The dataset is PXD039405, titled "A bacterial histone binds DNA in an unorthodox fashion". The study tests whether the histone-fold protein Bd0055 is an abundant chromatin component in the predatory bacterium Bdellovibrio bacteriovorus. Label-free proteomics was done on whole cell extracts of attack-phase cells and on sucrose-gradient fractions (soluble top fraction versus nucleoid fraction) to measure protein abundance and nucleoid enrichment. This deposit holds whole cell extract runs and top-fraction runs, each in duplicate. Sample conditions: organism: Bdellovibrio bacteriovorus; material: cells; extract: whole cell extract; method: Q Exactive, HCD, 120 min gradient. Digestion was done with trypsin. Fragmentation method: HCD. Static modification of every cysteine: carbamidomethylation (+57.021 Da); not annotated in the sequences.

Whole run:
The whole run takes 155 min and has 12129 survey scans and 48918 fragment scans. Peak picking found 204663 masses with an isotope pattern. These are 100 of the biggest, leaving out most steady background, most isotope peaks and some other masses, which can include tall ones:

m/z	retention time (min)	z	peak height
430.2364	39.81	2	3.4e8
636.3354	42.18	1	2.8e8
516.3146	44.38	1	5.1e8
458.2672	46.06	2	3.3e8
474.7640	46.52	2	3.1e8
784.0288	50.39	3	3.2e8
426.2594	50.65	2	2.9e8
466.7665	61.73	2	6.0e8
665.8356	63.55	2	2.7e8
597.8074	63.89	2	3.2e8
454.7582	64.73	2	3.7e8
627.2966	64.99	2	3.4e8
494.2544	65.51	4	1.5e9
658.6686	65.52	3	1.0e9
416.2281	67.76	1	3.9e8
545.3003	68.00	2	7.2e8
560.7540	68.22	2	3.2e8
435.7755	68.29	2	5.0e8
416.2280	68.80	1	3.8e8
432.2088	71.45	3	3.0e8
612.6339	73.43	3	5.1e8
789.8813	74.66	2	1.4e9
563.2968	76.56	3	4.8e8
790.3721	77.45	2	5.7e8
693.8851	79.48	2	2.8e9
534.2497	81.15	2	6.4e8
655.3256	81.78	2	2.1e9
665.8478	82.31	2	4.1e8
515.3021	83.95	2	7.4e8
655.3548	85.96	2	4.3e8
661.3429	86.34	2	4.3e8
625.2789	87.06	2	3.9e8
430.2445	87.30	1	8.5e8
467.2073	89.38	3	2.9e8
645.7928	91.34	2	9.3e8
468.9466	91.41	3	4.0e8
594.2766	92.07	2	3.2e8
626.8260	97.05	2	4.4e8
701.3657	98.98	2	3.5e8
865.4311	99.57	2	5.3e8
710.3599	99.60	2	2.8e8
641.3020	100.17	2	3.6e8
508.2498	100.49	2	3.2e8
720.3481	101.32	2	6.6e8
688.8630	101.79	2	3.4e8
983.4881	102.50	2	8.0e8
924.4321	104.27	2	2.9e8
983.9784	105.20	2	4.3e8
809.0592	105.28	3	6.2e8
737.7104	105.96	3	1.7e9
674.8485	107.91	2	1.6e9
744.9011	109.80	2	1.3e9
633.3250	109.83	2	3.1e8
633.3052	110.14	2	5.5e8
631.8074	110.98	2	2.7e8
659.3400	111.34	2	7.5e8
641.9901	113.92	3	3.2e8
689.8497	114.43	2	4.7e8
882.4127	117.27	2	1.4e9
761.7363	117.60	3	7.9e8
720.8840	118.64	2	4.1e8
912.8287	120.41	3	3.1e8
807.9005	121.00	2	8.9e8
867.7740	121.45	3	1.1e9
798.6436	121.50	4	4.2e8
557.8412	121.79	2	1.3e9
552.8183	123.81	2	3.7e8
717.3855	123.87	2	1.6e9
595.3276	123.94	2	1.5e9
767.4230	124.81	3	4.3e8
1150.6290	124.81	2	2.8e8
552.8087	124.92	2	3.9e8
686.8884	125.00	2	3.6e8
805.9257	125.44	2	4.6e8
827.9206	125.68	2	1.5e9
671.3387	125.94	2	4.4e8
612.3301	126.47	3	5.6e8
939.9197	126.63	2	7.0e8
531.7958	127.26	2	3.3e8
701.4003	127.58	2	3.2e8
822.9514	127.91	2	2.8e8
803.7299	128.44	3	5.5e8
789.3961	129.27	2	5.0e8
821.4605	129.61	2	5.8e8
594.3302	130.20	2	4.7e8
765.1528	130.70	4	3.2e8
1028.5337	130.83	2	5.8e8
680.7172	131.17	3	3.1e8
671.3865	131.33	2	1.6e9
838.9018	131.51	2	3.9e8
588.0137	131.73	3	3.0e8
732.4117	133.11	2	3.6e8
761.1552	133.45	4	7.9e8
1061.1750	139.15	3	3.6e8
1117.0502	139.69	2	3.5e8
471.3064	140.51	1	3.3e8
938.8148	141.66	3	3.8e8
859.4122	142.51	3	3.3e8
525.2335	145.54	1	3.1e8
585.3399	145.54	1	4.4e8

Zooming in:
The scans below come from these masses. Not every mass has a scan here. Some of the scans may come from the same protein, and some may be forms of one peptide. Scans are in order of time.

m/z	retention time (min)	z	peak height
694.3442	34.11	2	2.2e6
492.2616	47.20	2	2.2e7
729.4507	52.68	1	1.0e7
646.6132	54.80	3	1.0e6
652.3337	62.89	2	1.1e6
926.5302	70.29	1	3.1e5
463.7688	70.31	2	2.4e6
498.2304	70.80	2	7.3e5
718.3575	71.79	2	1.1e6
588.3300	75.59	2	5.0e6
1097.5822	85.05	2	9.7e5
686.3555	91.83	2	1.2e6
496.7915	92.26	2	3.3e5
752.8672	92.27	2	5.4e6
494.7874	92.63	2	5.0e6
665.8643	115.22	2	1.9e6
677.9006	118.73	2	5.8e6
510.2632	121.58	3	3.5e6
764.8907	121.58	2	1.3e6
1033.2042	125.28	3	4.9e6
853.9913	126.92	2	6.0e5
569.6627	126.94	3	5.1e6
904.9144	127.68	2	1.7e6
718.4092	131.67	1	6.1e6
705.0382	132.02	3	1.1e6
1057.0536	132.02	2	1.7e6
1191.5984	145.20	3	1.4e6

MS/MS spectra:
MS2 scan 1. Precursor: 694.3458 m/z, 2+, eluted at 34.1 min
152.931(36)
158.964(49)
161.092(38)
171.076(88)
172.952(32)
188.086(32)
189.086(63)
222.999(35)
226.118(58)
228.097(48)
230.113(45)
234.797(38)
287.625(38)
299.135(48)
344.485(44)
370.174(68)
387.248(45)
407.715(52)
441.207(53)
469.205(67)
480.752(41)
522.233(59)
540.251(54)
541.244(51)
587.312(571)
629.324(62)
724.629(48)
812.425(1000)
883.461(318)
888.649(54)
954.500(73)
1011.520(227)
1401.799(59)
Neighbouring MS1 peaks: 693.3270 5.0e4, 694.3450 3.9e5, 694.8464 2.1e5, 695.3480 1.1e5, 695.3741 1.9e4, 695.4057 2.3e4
Peak annotations: 587.312 (y6+), 812.425 (y8+ +PQ), 883.461 (y9+ +A), 954.500 (y10+ +A), 1011.520 (y11+ +G), 189.086 (b2+ +ST), 171.076 (b2-H2O+), 161.092 (a2+), 226.118 (internal PQ), 230.113 (internal TGA), 370.174 (internal PASN), 441.207 (internal PASNA)
Ranking:
* STSTGAAPQPASNAK [0.90]

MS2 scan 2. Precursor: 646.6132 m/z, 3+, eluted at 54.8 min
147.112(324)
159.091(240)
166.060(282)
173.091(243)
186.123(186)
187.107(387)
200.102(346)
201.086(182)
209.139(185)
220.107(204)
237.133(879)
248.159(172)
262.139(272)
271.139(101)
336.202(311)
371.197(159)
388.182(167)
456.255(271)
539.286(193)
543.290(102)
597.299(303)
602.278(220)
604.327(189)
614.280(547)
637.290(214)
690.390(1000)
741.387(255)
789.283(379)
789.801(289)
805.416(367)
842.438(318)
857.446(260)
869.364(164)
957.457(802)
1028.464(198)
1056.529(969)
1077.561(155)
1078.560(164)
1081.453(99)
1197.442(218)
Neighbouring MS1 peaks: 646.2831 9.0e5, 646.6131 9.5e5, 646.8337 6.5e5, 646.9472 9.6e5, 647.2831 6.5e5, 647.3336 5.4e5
Peak annotations: 147.112 (y1+ +K), 248.159 (y2+ +T), 604.327 (y5+ +QDL), 741.387 (y6+ +H), 371.197 (y6++), 869.364 (y15++), 201.086 (b2+ +AE), 1197.442 (b11+), 173.091 (a2+), 159.091 (imm(W))
Ranking:
* AEDEHDEGGWAHQDLTK [0.90]
Likely interfering peptide: VHVDGELSPPSR, 2+, precursor 646.83. Ions: 237.133 (b2+), 336.202 (b3+), 456.255 (y4+), 543.290 (y5+), 637.290 (b6+), 842.438 (y8+), 957.457 (y9+), 1056.529 (y10+)

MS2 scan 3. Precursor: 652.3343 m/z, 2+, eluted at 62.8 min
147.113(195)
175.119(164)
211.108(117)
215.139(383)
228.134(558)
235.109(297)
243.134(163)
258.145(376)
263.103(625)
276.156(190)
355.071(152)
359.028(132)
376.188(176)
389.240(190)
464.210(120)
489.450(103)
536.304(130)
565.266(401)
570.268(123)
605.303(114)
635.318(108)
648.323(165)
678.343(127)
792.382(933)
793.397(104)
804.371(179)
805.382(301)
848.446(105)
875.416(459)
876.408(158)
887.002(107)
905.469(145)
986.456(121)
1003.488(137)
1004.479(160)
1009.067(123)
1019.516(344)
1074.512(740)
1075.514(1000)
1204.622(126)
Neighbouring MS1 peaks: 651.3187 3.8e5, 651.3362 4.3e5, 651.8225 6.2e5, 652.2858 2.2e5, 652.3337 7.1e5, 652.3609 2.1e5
Peak annotations: 175.119 (y1+ +R), 464.210 (y4+ +DSS), 678.343 (y6+ +LT), 792.382 (y7+ +N), 905.469 (y8+ +L), 1019.516 (y9+ +N)
Ranking:
* VGQNLNLTDSSR [0.98]

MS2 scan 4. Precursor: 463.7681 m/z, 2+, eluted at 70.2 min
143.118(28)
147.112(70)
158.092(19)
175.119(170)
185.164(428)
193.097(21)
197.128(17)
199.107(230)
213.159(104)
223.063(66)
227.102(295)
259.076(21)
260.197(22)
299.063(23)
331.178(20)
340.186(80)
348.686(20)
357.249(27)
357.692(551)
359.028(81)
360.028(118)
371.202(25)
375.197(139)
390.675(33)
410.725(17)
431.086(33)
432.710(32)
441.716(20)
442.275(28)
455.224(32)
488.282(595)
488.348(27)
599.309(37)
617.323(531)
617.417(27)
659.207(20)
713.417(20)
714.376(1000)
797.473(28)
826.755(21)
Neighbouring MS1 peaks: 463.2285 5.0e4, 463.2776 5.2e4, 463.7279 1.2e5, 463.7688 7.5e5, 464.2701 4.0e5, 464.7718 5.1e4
Peak annotations: 175.119 (y1+ +R), 375.197 (y3+ +AE), 488.282 (y4+ +I), 617.323 (y5+ +E), 714.376 (y6+ +P), 357.692 (y6++), 213.159 (b2+ +VL), 158.092 (y1-NH3+), 599.309 (y5-H2O+), 348.686 (y6-H2O++), 185.164 (a2+), 199.107 (internal PE-CO), 227.102 (internal PE), 340.186 (internal LPE)
Ranking:
* VLPEIAER [0.99]

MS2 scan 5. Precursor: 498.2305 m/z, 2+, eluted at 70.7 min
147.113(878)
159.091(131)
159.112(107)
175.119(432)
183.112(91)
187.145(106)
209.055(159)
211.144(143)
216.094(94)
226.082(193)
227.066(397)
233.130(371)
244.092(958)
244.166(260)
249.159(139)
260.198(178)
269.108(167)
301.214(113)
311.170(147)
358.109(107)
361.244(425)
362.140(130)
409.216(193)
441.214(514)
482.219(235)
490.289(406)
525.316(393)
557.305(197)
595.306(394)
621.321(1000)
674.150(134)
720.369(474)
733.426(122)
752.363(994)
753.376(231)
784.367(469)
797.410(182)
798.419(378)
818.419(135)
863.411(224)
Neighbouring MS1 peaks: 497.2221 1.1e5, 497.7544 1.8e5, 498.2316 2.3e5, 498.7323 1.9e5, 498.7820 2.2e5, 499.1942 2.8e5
Peak annotations: 147.113 (y1+ +K), 260.198 (y2+ +L), 361.244 (y3+ +T), 490.289 (y4+ +E), 621.321 (y5+ +M), 311.170 (y5++), 752.363 (y6+ +M), 244.092 (b2+ +DQ), 863.411 (y7-NH3+), 226.082 (b2-H2O+), 227.066 (b2-NH3+), 358.109 (b3-NH3+), 216.094 (a2+), 362.140 (internal MET)
Ranking:
* DQMMETLK [0.99]

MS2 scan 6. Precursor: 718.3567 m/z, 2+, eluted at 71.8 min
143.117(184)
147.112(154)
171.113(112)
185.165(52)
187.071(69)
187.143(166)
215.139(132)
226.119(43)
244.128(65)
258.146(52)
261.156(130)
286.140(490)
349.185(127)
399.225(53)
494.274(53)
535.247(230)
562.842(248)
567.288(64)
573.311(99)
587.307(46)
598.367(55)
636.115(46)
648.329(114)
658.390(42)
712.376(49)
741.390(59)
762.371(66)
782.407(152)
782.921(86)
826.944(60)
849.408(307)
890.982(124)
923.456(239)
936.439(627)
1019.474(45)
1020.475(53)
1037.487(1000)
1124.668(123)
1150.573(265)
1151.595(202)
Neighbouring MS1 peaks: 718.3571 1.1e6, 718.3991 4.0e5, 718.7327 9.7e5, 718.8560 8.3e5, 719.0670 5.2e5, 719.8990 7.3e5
Peak annotations: 349.185 (y3+ +SSR), 535.247 (y5+ +GE), 648.329 (y6+ +L), 762.371 (y7+ +N), 849.408 (y8+ +S), 936.439 (y9+ +S), 1037.487 (y10+ +T), 1150.573 (y11+ +L), 187.071 (b2+ +AD), 286.140 (b3+ +V), 399.225 (b4+ +L), 587.307 (b6+ +TS), 1019.474 (y10-H2O+), 258.146 (a3+), 143.117 (internal LG-CO), 171.113 (internal LG), 187.143 (internal LT-CO), 215.139 (internal LT), 1020.475 (y10-H2O+ isotope)
Ranking:
* ADVLTSSNLGESSR [0.99]

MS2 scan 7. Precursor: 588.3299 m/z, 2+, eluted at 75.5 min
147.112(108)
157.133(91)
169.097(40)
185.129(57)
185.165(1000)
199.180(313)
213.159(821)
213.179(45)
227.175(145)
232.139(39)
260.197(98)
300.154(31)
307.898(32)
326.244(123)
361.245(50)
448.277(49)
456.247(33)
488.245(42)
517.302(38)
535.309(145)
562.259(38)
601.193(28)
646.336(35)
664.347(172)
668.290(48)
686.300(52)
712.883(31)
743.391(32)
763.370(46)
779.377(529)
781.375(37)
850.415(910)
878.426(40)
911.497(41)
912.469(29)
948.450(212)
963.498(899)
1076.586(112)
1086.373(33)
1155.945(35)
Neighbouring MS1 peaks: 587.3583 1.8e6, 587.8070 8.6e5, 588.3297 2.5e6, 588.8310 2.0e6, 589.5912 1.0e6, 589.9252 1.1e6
Peak annotations: 147.112 (y1+ +K), 260.197 (y2+ +I), 361.245 (y3+ +T), 448.277 (y4+ +S), 535.309 (y5+ +S), 664.347 (y6+ +E), 779.377 (y7+ +D), 850.415 (y8+ +A), 963.498 (y9+ +L), 1076.586 (y10+ +L), 213.159 (b2+ +VL), 326.244 (b3+ +L), 517.302 (y5-H2O+), 646.336 (y6-H2O+), 185.165 (a2+), 157.133 (internal LA-CO), 185.129 (internal LA), 199.180 (internal LL-CO), 227.175 (internal LL), 300.154 (internal LAD)
Ranking:
* VLLADESSTIK [0.99]

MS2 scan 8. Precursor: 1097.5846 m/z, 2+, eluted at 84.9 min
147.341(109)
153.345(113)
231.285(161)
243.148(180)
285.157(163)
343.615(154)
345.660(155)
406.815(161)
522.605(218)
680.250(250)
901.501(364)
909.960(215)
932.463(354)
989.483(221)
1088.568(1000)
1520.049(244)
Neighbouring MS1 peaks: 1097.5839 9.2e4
Peak annotations: no assignments
Ranking: unidentified

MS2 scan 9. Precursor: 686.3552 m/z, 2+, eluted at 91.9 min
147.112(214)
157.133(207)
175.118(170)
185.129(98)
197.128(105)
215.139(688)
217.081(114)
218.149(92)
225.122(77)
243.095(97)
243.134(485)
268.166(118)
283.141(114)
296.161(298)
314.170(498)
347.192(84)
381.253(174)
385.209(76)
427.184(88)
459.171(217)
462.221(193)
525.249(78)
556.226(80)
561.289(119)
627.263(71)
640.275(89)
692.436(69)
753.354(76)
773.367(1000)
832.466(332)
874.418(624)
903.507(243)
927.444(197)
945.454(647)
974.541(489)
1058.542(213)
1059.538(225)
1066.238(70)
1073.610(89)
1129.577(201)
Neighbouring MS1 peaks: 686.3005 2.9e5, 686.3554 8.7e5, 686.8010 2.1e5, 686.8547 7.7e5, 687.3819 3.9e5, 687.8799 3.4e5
Peak annotations: 147.112 (y1+ +K), 218.149 (y2+ +A), 347.192 (y3+ +E), 462.221 (y4+ +D), 561.289 (y5+ +V), 773.367 (y7+ +PD), 874.418 (y8+ +T), 945.454 (y9+ +A), 1058.542 (y10+ +L), 1129.577 (y11+ +A), 243.134 (b2+ +EL), 314.170 (b3+ +A), 927.444 (y9-H2O+), 225.122 (b2-H2O+), 296.161 (b3-H2O+), 215.139 (a2+), 157.133 (internal LA-CO), 185.129 (internal LA), 427.184 (internal PDVD), 459.171 (internal DVDE), 556.226 (internal PDVDE), 627.263 (internal PDVDEA), 1059.538 (y10+ isotope)
Ranking:
* ELALATPDVDEAK [0.99]

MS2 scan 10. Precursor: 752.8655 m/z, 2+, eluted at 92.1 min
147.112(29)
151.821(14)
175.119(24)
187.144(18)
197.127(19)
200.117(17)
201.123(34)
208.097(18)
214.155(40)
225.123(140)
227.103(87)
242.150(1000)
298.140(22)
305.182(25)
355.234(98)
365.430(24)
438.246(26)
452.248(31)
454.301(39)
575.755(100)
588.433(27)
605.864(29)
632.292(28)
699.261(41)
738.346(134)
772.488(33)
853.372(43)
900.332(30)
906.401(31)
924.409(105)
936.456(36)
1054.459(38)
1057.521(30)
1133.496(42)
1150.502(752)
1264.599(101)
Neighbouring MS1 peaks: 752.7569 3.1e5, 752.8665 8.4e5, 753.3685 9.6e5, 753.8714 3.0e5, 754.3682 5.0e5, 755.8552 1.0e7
Peak annotations: 147.112 (y1+ +K), 305.182 (y3+ +AS), 452.248 (y4+ +F), 738.346 (y7+ +GND), 853.372 (y8+ +D), 924.409 (y9+ +A), 1150.502 (y11+ +PE), 575.755 (y11++), 632.292 (y12++ +I), 242.150 (b2+ +IQ), 355.234 (b3+ +I), 906.401 (y9-H2O+), 225.123 (b2-NH3+), 214.155 (a2+), 227.103 (internal PE), 298.140 (internal PEA)
Ranking:
* IQIPEADGNDFASK [0.99]

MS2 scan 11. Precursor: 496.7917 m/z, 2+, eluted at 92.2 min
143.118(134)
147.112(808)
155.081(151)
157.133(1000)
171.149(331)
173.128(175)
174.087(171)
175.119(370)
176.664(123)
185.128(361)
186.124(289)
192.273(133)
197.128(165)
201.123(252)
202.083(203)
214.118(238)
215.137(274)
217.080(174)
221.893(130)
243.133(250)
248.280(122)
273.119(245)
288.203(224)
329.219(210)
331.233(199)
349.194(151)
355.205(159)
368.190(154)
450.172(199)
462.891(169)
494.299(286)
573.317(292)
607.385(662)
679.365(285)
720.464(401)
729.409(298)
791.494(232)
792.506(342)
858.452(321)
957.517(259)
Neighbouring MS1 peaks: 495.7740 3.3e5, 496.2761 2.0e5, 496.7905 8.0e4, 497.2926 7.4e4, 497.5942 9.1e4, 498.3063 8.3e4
Peak annotations: 147.112 (y1+ +K), 331.233 (y3+ +AL), 494.299 (y4+ +Y), 607.385 (y5+ +L), 720.464 (y6+ +L), 791.494 (y7+ +A), 202.083 (b2+ +NS), 273.119 (b3+ +A), 368.190 (b4-H2O+), 174.087 (a2+)
Ranking:
* NSALLYALK [0.99]

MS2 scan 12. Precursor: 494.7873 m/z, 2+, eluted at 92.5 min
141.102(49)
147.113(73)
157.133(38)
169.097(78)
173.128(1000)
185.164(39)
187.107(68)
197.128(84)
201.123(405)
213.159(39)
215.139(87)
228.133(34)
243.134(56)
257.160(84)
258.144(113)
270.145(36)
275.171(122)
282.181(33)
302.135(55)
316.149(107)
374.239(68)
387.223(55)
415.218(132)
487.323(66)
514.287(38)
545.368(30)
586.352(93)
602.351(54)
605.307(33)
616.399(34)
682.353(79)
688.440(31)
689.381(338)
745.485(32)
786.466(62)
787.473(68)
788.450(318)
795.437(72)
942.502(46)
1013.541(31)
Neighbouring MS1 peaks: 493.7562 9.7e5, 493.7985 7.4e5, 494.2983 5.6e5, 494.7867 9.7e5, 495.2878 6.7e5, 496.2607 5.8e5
Peak annotations: 147.113 (y1+ +K), 275.171 (y2+ +Q), 374.239 (y3+ +V), 487.323 (y4+ +L), 602.351 (y5+ +D), 689.381 (y6+ +S), 788.450 (y7+ +V), 201.123 (b2+ +SL), 387.223 (b4+ +VS), 257.160 (y2-H2O+), 258.144 (y2-NH3+), 282.181 (b3-H2O+), 173.128 (a2+), 169.097 (internal VS-H2O), 185.164 (internal LV-CO), 187.107 (internal VS), 213.159 (internal LV), 228.133 (internal VQ), 302.135 (internal VSD), 316.149 (internal SDL), 415.218 (internal LVSD)
Ranking:
* SLVSDLVQK [0.99]

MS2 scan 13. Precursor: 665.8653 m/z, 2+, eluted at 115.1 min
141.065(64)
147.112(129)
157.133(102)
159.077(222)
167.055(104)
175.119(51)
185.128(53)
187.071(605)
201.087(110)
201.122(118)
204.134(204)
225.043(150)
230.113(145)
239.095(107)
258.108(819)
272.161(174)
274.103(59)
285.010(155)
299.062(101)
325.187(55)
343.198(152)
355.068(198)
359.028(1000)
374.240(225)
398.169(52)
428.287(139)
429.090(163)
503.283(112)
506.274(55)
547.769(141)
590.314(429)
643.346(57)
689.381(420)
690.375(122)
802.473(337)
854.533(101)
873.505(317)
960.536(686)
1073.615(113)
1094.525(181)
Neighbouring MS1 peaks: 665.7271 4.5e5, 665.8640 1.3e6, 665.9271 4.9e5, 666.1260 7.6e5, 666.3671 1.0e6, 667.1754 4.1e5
Peak annotations: 147.112 (y1+ +K), 204.134 (y2+ +G), 374.240 (y4+ +GL), 503.283 (y5+ +E), 590.314 (y6+ +S), 689.381 (y7+ +V), 802.473 (y8+ +L), 873.505 (y9+ +A), 960.536 (y10+ +S), 1073.615 (y11+ +L), 187.071 (b2+ +GE), 258.108 (b3+ +A), 159.077 (a2+), 230.113 (a3+), 157.133 (internal AL-CO), 185.128 (internal AL), 201.087 (internal EA), 201.122 (internal LS), 272.161 (internal ALS), 274.103 (internal SEG), 343.198 (internal ALSA)
Ranking:
* GEALSALVSEGLGK [0.99]

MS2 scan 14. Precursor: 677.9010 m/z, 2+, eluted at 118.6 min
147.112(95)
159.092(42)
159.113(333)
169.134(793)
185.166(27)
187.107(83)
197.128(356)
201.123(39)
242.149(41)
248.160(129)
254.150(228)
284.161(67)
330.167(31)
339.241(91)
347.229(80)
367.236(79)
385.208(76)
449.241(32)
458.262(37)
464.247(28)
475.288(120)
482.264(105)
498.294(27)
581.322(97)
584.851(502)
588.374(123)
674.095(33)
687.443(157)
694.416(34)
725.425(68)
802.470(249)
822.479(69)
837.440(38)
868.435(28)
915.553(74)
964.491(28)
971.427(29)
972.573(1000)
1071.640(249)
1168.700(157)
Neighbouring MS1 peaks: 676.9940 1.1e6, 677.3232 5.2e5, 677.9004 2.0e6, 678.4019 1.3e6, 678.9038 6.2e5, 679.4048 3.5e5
Peak annotations: 147.112 (y1+ +K), 248.160 (y2+ +T), 347.229 (y3+ +V), 475.288 (y4+ +Q), 588.374 (y5+ +L), 687.443 (y6+ +V), 802.470 (y7+ +D), 915.553 (y8+ +L), 972.573 (y9+ +G), 1071.640 (y10+ +V), 1168.700 (y11+ +P), 584.851 (y11++), 187.107 (b2+ +SV), 284.161 (b3+ +P), 458.262 (y4-NH3+), 159.113 (a2+), 169.134 (internal VP-CO), 197.128 (internal VP), 201.123 (internal VT), 242.149 (internal LQ), 254.150 (internal PVG), 367.236 (internal PVGL), 385.208 (internal VGLD), 482.264 (internal PVGLD)
Ranking:
* SVPVGLDVLQVTK [0.99]

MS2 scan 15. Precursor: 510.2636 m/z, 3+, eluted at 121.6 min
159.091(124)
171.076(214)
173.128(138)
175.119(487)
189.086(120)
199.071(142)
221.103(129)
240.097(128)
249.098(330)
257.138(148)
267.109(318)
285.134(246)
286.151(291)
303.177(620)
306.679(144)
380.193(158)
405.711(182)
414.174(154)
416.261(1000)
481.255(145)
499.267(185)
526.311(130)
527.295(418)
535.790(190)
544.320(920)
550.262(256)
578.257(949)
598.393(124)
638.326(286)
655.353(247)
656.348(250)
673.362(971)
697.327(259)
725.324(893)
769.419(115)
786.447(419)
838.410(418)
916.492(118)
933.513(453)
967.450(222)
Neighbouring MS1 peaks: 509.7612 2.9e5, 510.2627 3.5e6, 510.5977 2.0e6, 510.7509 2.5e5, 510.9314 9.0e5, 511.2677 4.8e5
Peak annotations: 175.119 (y1+ +R), 303.177 (y2+ +Q), 416.261 (y3+ +L), 544.320 (y4+ +Q), 673.362 (y5+ +E), 786.447 (y6+ +I), 933.513 (y7+ +F), 535.790 (y8++ +H), 286.151 (y2-NH3+), 526.311 (y4-H2O+), 527.295 (y4-NH3+), 655.353 (y5-H2O+), 769.419 (y6-NH3+), 916.492 (y7-NH3+), 199.071 (b2-H2O+), 578.257 (b5-H2O+), 725.324 (b6-H2O+), 838.410 (b7-H2O+), 967.450 (b8-H2O+), 189.086 (a2+), 249.098 (internal EH-H2O), 257.138 (internal HF-CO), 267.109 (internal EH), 285.134 (internal HF), 380.193 (internal LEH), 414.174 (internal EHF)
Ranking:
* ESLEHFIEQLQR [0.99]

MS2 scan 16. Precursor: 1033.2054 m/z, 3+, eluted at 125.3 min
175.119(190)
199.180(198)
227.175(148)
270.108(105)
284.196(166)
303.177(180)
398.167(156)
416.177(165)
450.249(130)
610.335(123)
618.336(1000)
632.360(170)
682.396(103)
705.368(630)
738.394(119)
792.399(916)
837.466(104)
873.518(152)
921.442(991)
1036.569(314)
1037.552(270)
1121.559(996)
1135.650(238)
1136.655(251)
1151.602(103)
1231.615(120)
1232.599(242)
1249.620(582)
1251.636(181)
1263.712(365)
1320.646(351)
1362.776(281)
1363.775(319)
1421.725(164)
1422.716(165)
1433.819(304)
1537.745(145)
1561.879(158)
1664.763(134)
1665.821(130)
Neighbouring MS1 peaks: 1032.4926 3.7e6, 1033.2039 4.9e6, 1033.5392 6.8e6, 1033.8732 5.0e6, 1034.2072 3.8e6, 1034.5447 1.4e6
Peak annotations: 175.119 (y1+ +R), 303.177 (y2+ +Q), 450.249 (y3+ +F), 618.336 (y5+ +PA), 705.368 (y6+ +S), 792.399 (y7+ +S), 921.442 (y8+ +E), 1121.559 (y10+ +SL), 1249.620 (y11+ +Q), 1320.646 (y12+ +A), 1664.763 (y16+), 227.175 (b2+ +IL), 284.196 (b3+ +G), 873.518 (b8+), 1036.569 (b9+ +Y), 1135.650 (b10+ +V), 1263.712 (b11+ +Q), 632.360 (b11++), 1362.776 (b12+ +V), 1433.819 (b13+ +A), 1561.879 (b15+ +GA), 1231.615 (y11-H2O+), 1232.599 (y11-NH3+), 199.180 (a2+), 416.177 (internal DTAQ), 610.335 (internal PHLYV), 738.394 (internal PHLYVQ), 1136.655 (b10+ isotope), 1363.775 (b12+ isotope)
Ranking:
* ILGLEPHLYVQVAGADTAQSLESSPAFQR [0.99]

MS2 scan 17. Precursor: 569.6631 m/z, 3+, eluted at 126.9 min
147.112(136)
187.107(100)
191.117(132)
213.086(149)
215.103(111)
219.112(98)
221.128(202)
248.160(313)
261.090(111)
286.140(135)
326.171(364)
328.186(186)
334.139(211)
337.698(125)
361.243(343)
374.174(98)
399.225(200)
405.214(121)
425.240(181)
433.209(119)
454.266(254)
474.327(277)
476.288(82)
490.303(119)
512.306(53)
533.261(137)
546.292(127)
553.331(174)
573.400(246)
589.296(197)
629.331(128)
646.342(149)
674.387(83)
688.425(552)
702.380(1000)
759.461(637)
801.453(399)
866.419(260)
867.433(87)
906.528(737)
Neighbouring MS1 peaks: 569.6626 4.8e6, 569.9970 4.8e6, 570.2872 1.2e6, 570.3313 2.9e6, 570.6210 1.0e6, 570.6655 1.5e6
Peak annotations: 147.112 (y1+ +K), 248.160 (y2+ +T), 361.243 (y3+ +L), 474.327 (y4+ +L), 573.400 (y5+ +V), 688.425 (y6+ +D), 759.461 (y7+ +A), 906.528 (y8+ +F), 589.296 (b5+), 702.380 (b6+ +I), 801.453 (b7+ +V), 221.128 (a2+), 674.387 (a6+), 187.107 (internal DV-CO), 191.117 (internal FA-CO), 213.086 (internal PD), 215.103 (internal DV), 219.112 (internal FA), 286.140 (internal ADV), 326.171 (internal PDI), 328.186 (internal DIV), 334.139 (internal FAD), 399.225 (internal ADVL), 425.240 (internal PDIV), 433.209 (internal VFAD), 454.266 (internal KPDI)
Ranking:
* TFKPDIVFADVLLTK [0.99]

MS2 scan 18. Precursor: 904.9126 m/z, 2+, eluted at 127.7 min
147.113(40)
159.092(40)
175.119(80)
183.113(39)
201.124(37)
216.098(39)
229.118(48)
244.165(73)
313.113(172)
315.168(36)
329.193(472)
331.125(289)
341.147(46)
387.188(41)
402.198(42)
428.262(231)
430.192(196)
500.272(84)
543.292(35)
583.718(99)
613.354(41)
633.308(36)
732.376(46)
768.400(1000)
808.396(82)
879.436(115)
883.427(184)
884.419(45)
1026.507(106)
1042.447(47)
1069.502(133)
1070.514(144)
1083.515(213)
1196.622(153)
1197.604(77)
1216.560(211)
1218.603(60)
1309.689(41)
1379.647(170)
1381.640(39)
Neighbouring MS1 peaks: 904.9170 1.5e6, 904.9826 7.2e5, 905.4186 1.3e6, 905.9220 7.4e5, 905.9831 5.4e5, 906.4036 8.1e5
Peak annotations: 175.119 (y1+ +R), 329.193 (y3+ +PG), 428.262 (y4+ +V), 543.292 (y5+ +D), 768.400 (y7+ +PQ), 883.427 (y8+ +D), 1069.502 (y9+ +W), 1379.647 (y11+ +YF), 331.125 (b3+ +DSQ), 430.192 (b4+ +V), 313.113 (b3-H2O+), 402.198 (a4+), 216.098 (internal SQ), 315.168 (internal SQV), 341.147 (internal DPQ), 159.092 (imm(W)), 1070.514 (y9+ isotope)
Ranking:
* DSQVYFWDPQDVPGR [0.99]
Likely interfering peptide: ISAVEIIGFASPTYQGR, 2+, precursor 904.99. Ions: 201.124 (b2+), 500.272 (b5+), 613.354 (b6+), 808.396 (y7+), 879.436 (y8+), 1026.507 (y9+), 1309.689 (y12+)

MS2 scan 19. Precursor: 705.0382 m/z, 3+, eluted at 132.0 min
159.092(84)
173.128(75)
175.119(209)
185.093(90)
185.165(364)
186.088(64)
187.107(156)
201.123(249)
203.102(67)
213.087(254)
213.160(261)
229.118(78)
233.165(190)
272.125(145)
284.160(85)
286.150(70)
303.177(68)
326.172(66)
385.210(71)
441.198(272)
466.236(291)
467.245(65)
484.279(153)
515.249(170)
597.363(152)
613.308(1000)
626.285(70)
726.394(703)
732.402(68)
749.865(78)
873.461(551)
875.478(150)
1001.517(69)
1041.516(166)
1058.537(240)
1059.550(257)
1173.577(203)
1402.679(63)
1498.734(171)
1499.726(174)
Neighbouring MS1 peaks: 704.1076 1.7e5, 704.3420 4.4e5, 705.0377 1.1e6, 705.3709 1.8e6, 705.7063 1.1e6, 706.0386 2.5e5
Peak annotations: 175.119 (y1+ +R), 303.177 (y2+ +Q), 466.236 (y3+ +Y), 613.308 (y4+ +F), 726.394 (y5+ +I), 873.461 (y6+ +F), 1001.517 (y7+ +Q), 1058.537 (y8+ +G), 1173.577 (y9+ +D), 1498.734 (y12+ +PDL), 749.865 (y12++), 213.160 (b2+ +IV), 286.150 (y2-NH3+), 1041.516 (y8-NH3+), 484.279 (b5-H2O+), 597.363 (b6-H2O+), 185.165 (a2+), 173.128 (internal VT-CO), 185.093 (internal PD-CO), 186.088 (internal GQ), 201.123 (internal VT), 203.102 (internal TT), 213.087 (internal PD), 229.118 (internal DL), 326.172 (internal LPD), 441.198 (internal PDLD), 1059.550 (y8+ isotope), 1499.726 (y12+ isotope)
Ranking:
* IVTTSLPDLDGQFIFYQR [0.99]

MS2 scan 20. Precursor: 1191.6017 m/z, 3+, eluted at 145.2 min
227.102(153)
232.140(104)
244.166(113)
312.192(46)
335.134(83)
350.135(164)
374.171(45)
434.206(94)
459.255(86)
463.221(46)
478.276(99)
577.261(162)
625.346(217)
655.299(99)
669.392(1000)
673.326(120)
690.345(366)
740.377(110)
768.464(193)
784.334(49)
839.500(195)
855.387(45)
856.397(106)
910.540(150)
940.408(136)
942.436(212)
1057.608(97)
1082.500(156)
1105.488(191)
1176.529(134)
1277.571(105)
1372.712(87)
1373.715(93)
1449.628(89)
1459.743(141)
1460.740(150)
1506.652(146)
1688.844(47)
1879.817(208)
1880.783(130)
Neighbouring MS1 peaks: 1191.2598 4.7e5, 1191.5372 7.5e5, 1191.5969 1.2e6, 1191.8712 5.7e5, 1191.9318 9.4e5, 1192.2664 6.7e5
Peak annotations: 244.166 (y2+ +PK), 459.255 (y4+ +TN), 669.392 (y6+ +PL), 768.464 (y7+ +V), 839.500 (y8+ +A), 910.540 (y9+ +A), 1057.608 (y10+ +F), 1372.712 (y13+ +GEE), 1459.743 (y14+ +S), 350.135 (b3+ +SDF), 463.221 (b4+ +L), 577.261 (b5+ +N), 690.345 (b6+ +I), 673.326 (b6-NH3+), 227.102 (internal PE), 312.192 (internal PLT), 1373.715 (y13+ isotope), 1460.740 (y14+ isotope)
Ranking:
* SDFLNIPEIDAEEANLLEVSGEEFAAVPLTNPK selected as M+1 [0.85]
* other [0.15]

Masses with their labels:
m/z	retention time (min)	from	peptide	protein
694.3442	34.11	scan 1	STSTGAAPQPASNAK	Putative phosphate regulon protein (Q6MJL4)
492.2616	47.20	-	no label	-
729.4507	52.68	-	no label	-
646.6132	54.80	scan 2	AEDEHDEGGWAHQDLTK	Putative phosphate regulon protein (Q6MJL4)
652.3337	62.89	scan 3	VGQNLNLTDSSR	flgM
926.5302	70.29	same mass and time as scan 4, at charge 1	VLPEIAER	Putative phosphate regulon protein (Q6MJL4)
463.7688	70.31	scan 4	VLPEIAER	Putative phosphate regulon protein (Q6MJL4)
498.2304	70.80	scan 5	DQMMETLK	Putative phosphate regulon protein (Q6MJL4)
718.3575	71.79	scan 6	ADVLTSSNLGESSR	flgM
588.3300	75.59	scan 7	VLLADESSTIK	Putative phosphate regulon protein (Q6MJL4)
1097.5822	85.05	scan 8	no label	-
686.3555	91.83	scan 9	ELALATPDVDEAK	flgM
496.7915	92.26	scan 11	NSALLYALK	Lipoprotein releasing system transmembrane protein (Q6MM69)
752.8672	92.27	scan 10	IQIPEADGNDFASK	Putative phosphate regulon protein (Q6MJL4)
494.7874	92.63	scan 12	SLVSDLVQK	Putative phosphate regulon protein (Q6MJL4)
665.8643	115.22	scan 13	GEALSALVSEGLGK	Lipoprotein releasing system transmembrane protein (Q6MM69)
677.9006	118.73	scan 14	SVPVGLDVLQVTK	Putative phosphate regulon protein (Q6MJL4)
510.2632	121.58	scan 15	ESLEHFIEQLQR	Lipoprotein releasing system transmembrane protein (Q6MM69)
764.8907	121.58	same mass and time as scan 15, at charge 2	ESLEHFIEQLQR	Lipoprotein releasing system transmembrane protein (Q6MM69)
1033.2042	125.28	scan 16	ILGLEPHLYVQVAGADTAQSLESSPAFQR	Lipoprotein releasing system transmembrane protein (Q6MM69)
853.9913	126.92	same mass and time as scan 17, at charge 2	TFKPDIVFADVLLTK	Putative phosphate regulon protein (Q6MJL4)
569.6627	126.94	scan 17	TFKPDIVFADVLLTK	Putative phosphate regulon protein (Q6MJL4)
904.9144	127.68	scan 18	DSQVYFWDPQDVPGR	Lipoprotein releasing system transmembrane protein (Q6MM69)
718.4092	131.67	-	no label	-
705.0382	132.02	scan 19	IVTTSLPDLDGQFIFYQR	Lipoprotein releasing system transmembrane protein (Q6MM69)
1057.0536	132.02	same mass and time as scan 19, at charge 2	IVTTSLPDLDGQFIFYQR	Lipoprotein releasing system transmembrane protein (Q6MM69)
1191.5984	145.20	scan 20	SDFLNIPEIDAEEANLLEVSGEEFAAVPLTNPK selected as M+1	Putative phosphate regulon protein (Q6MJL4)

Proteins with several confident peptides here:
- Scans 1, 2, 4, 5, 7, 10, 12, 14, 17 and 20: 10 peptides of Putative phosphate regulon protein (Bd2761, Q6MJL4). These scans cover residues 7-17, 33-60, 116-124, 165-214, 217-230, 284-291, 297-311 and 344-351 of its 368 residues.
- Scans 3, 6 and 9: 3 peptides of Negative regulator of flagellin synthesis (flgM, Q6MQD5). These scans cover residues 8-19, 38-51 and 66-78 of its 109 residues.
- Scans 11, 13, 15, 16, 18 and 19: 6 peptides of Lipoprotein releasing system transmembrane protein (Bd1774, Q6MM69). These scans cover residues 56-84, 121-132, 141-155, 202-233 and 268-276 of its 416 residues.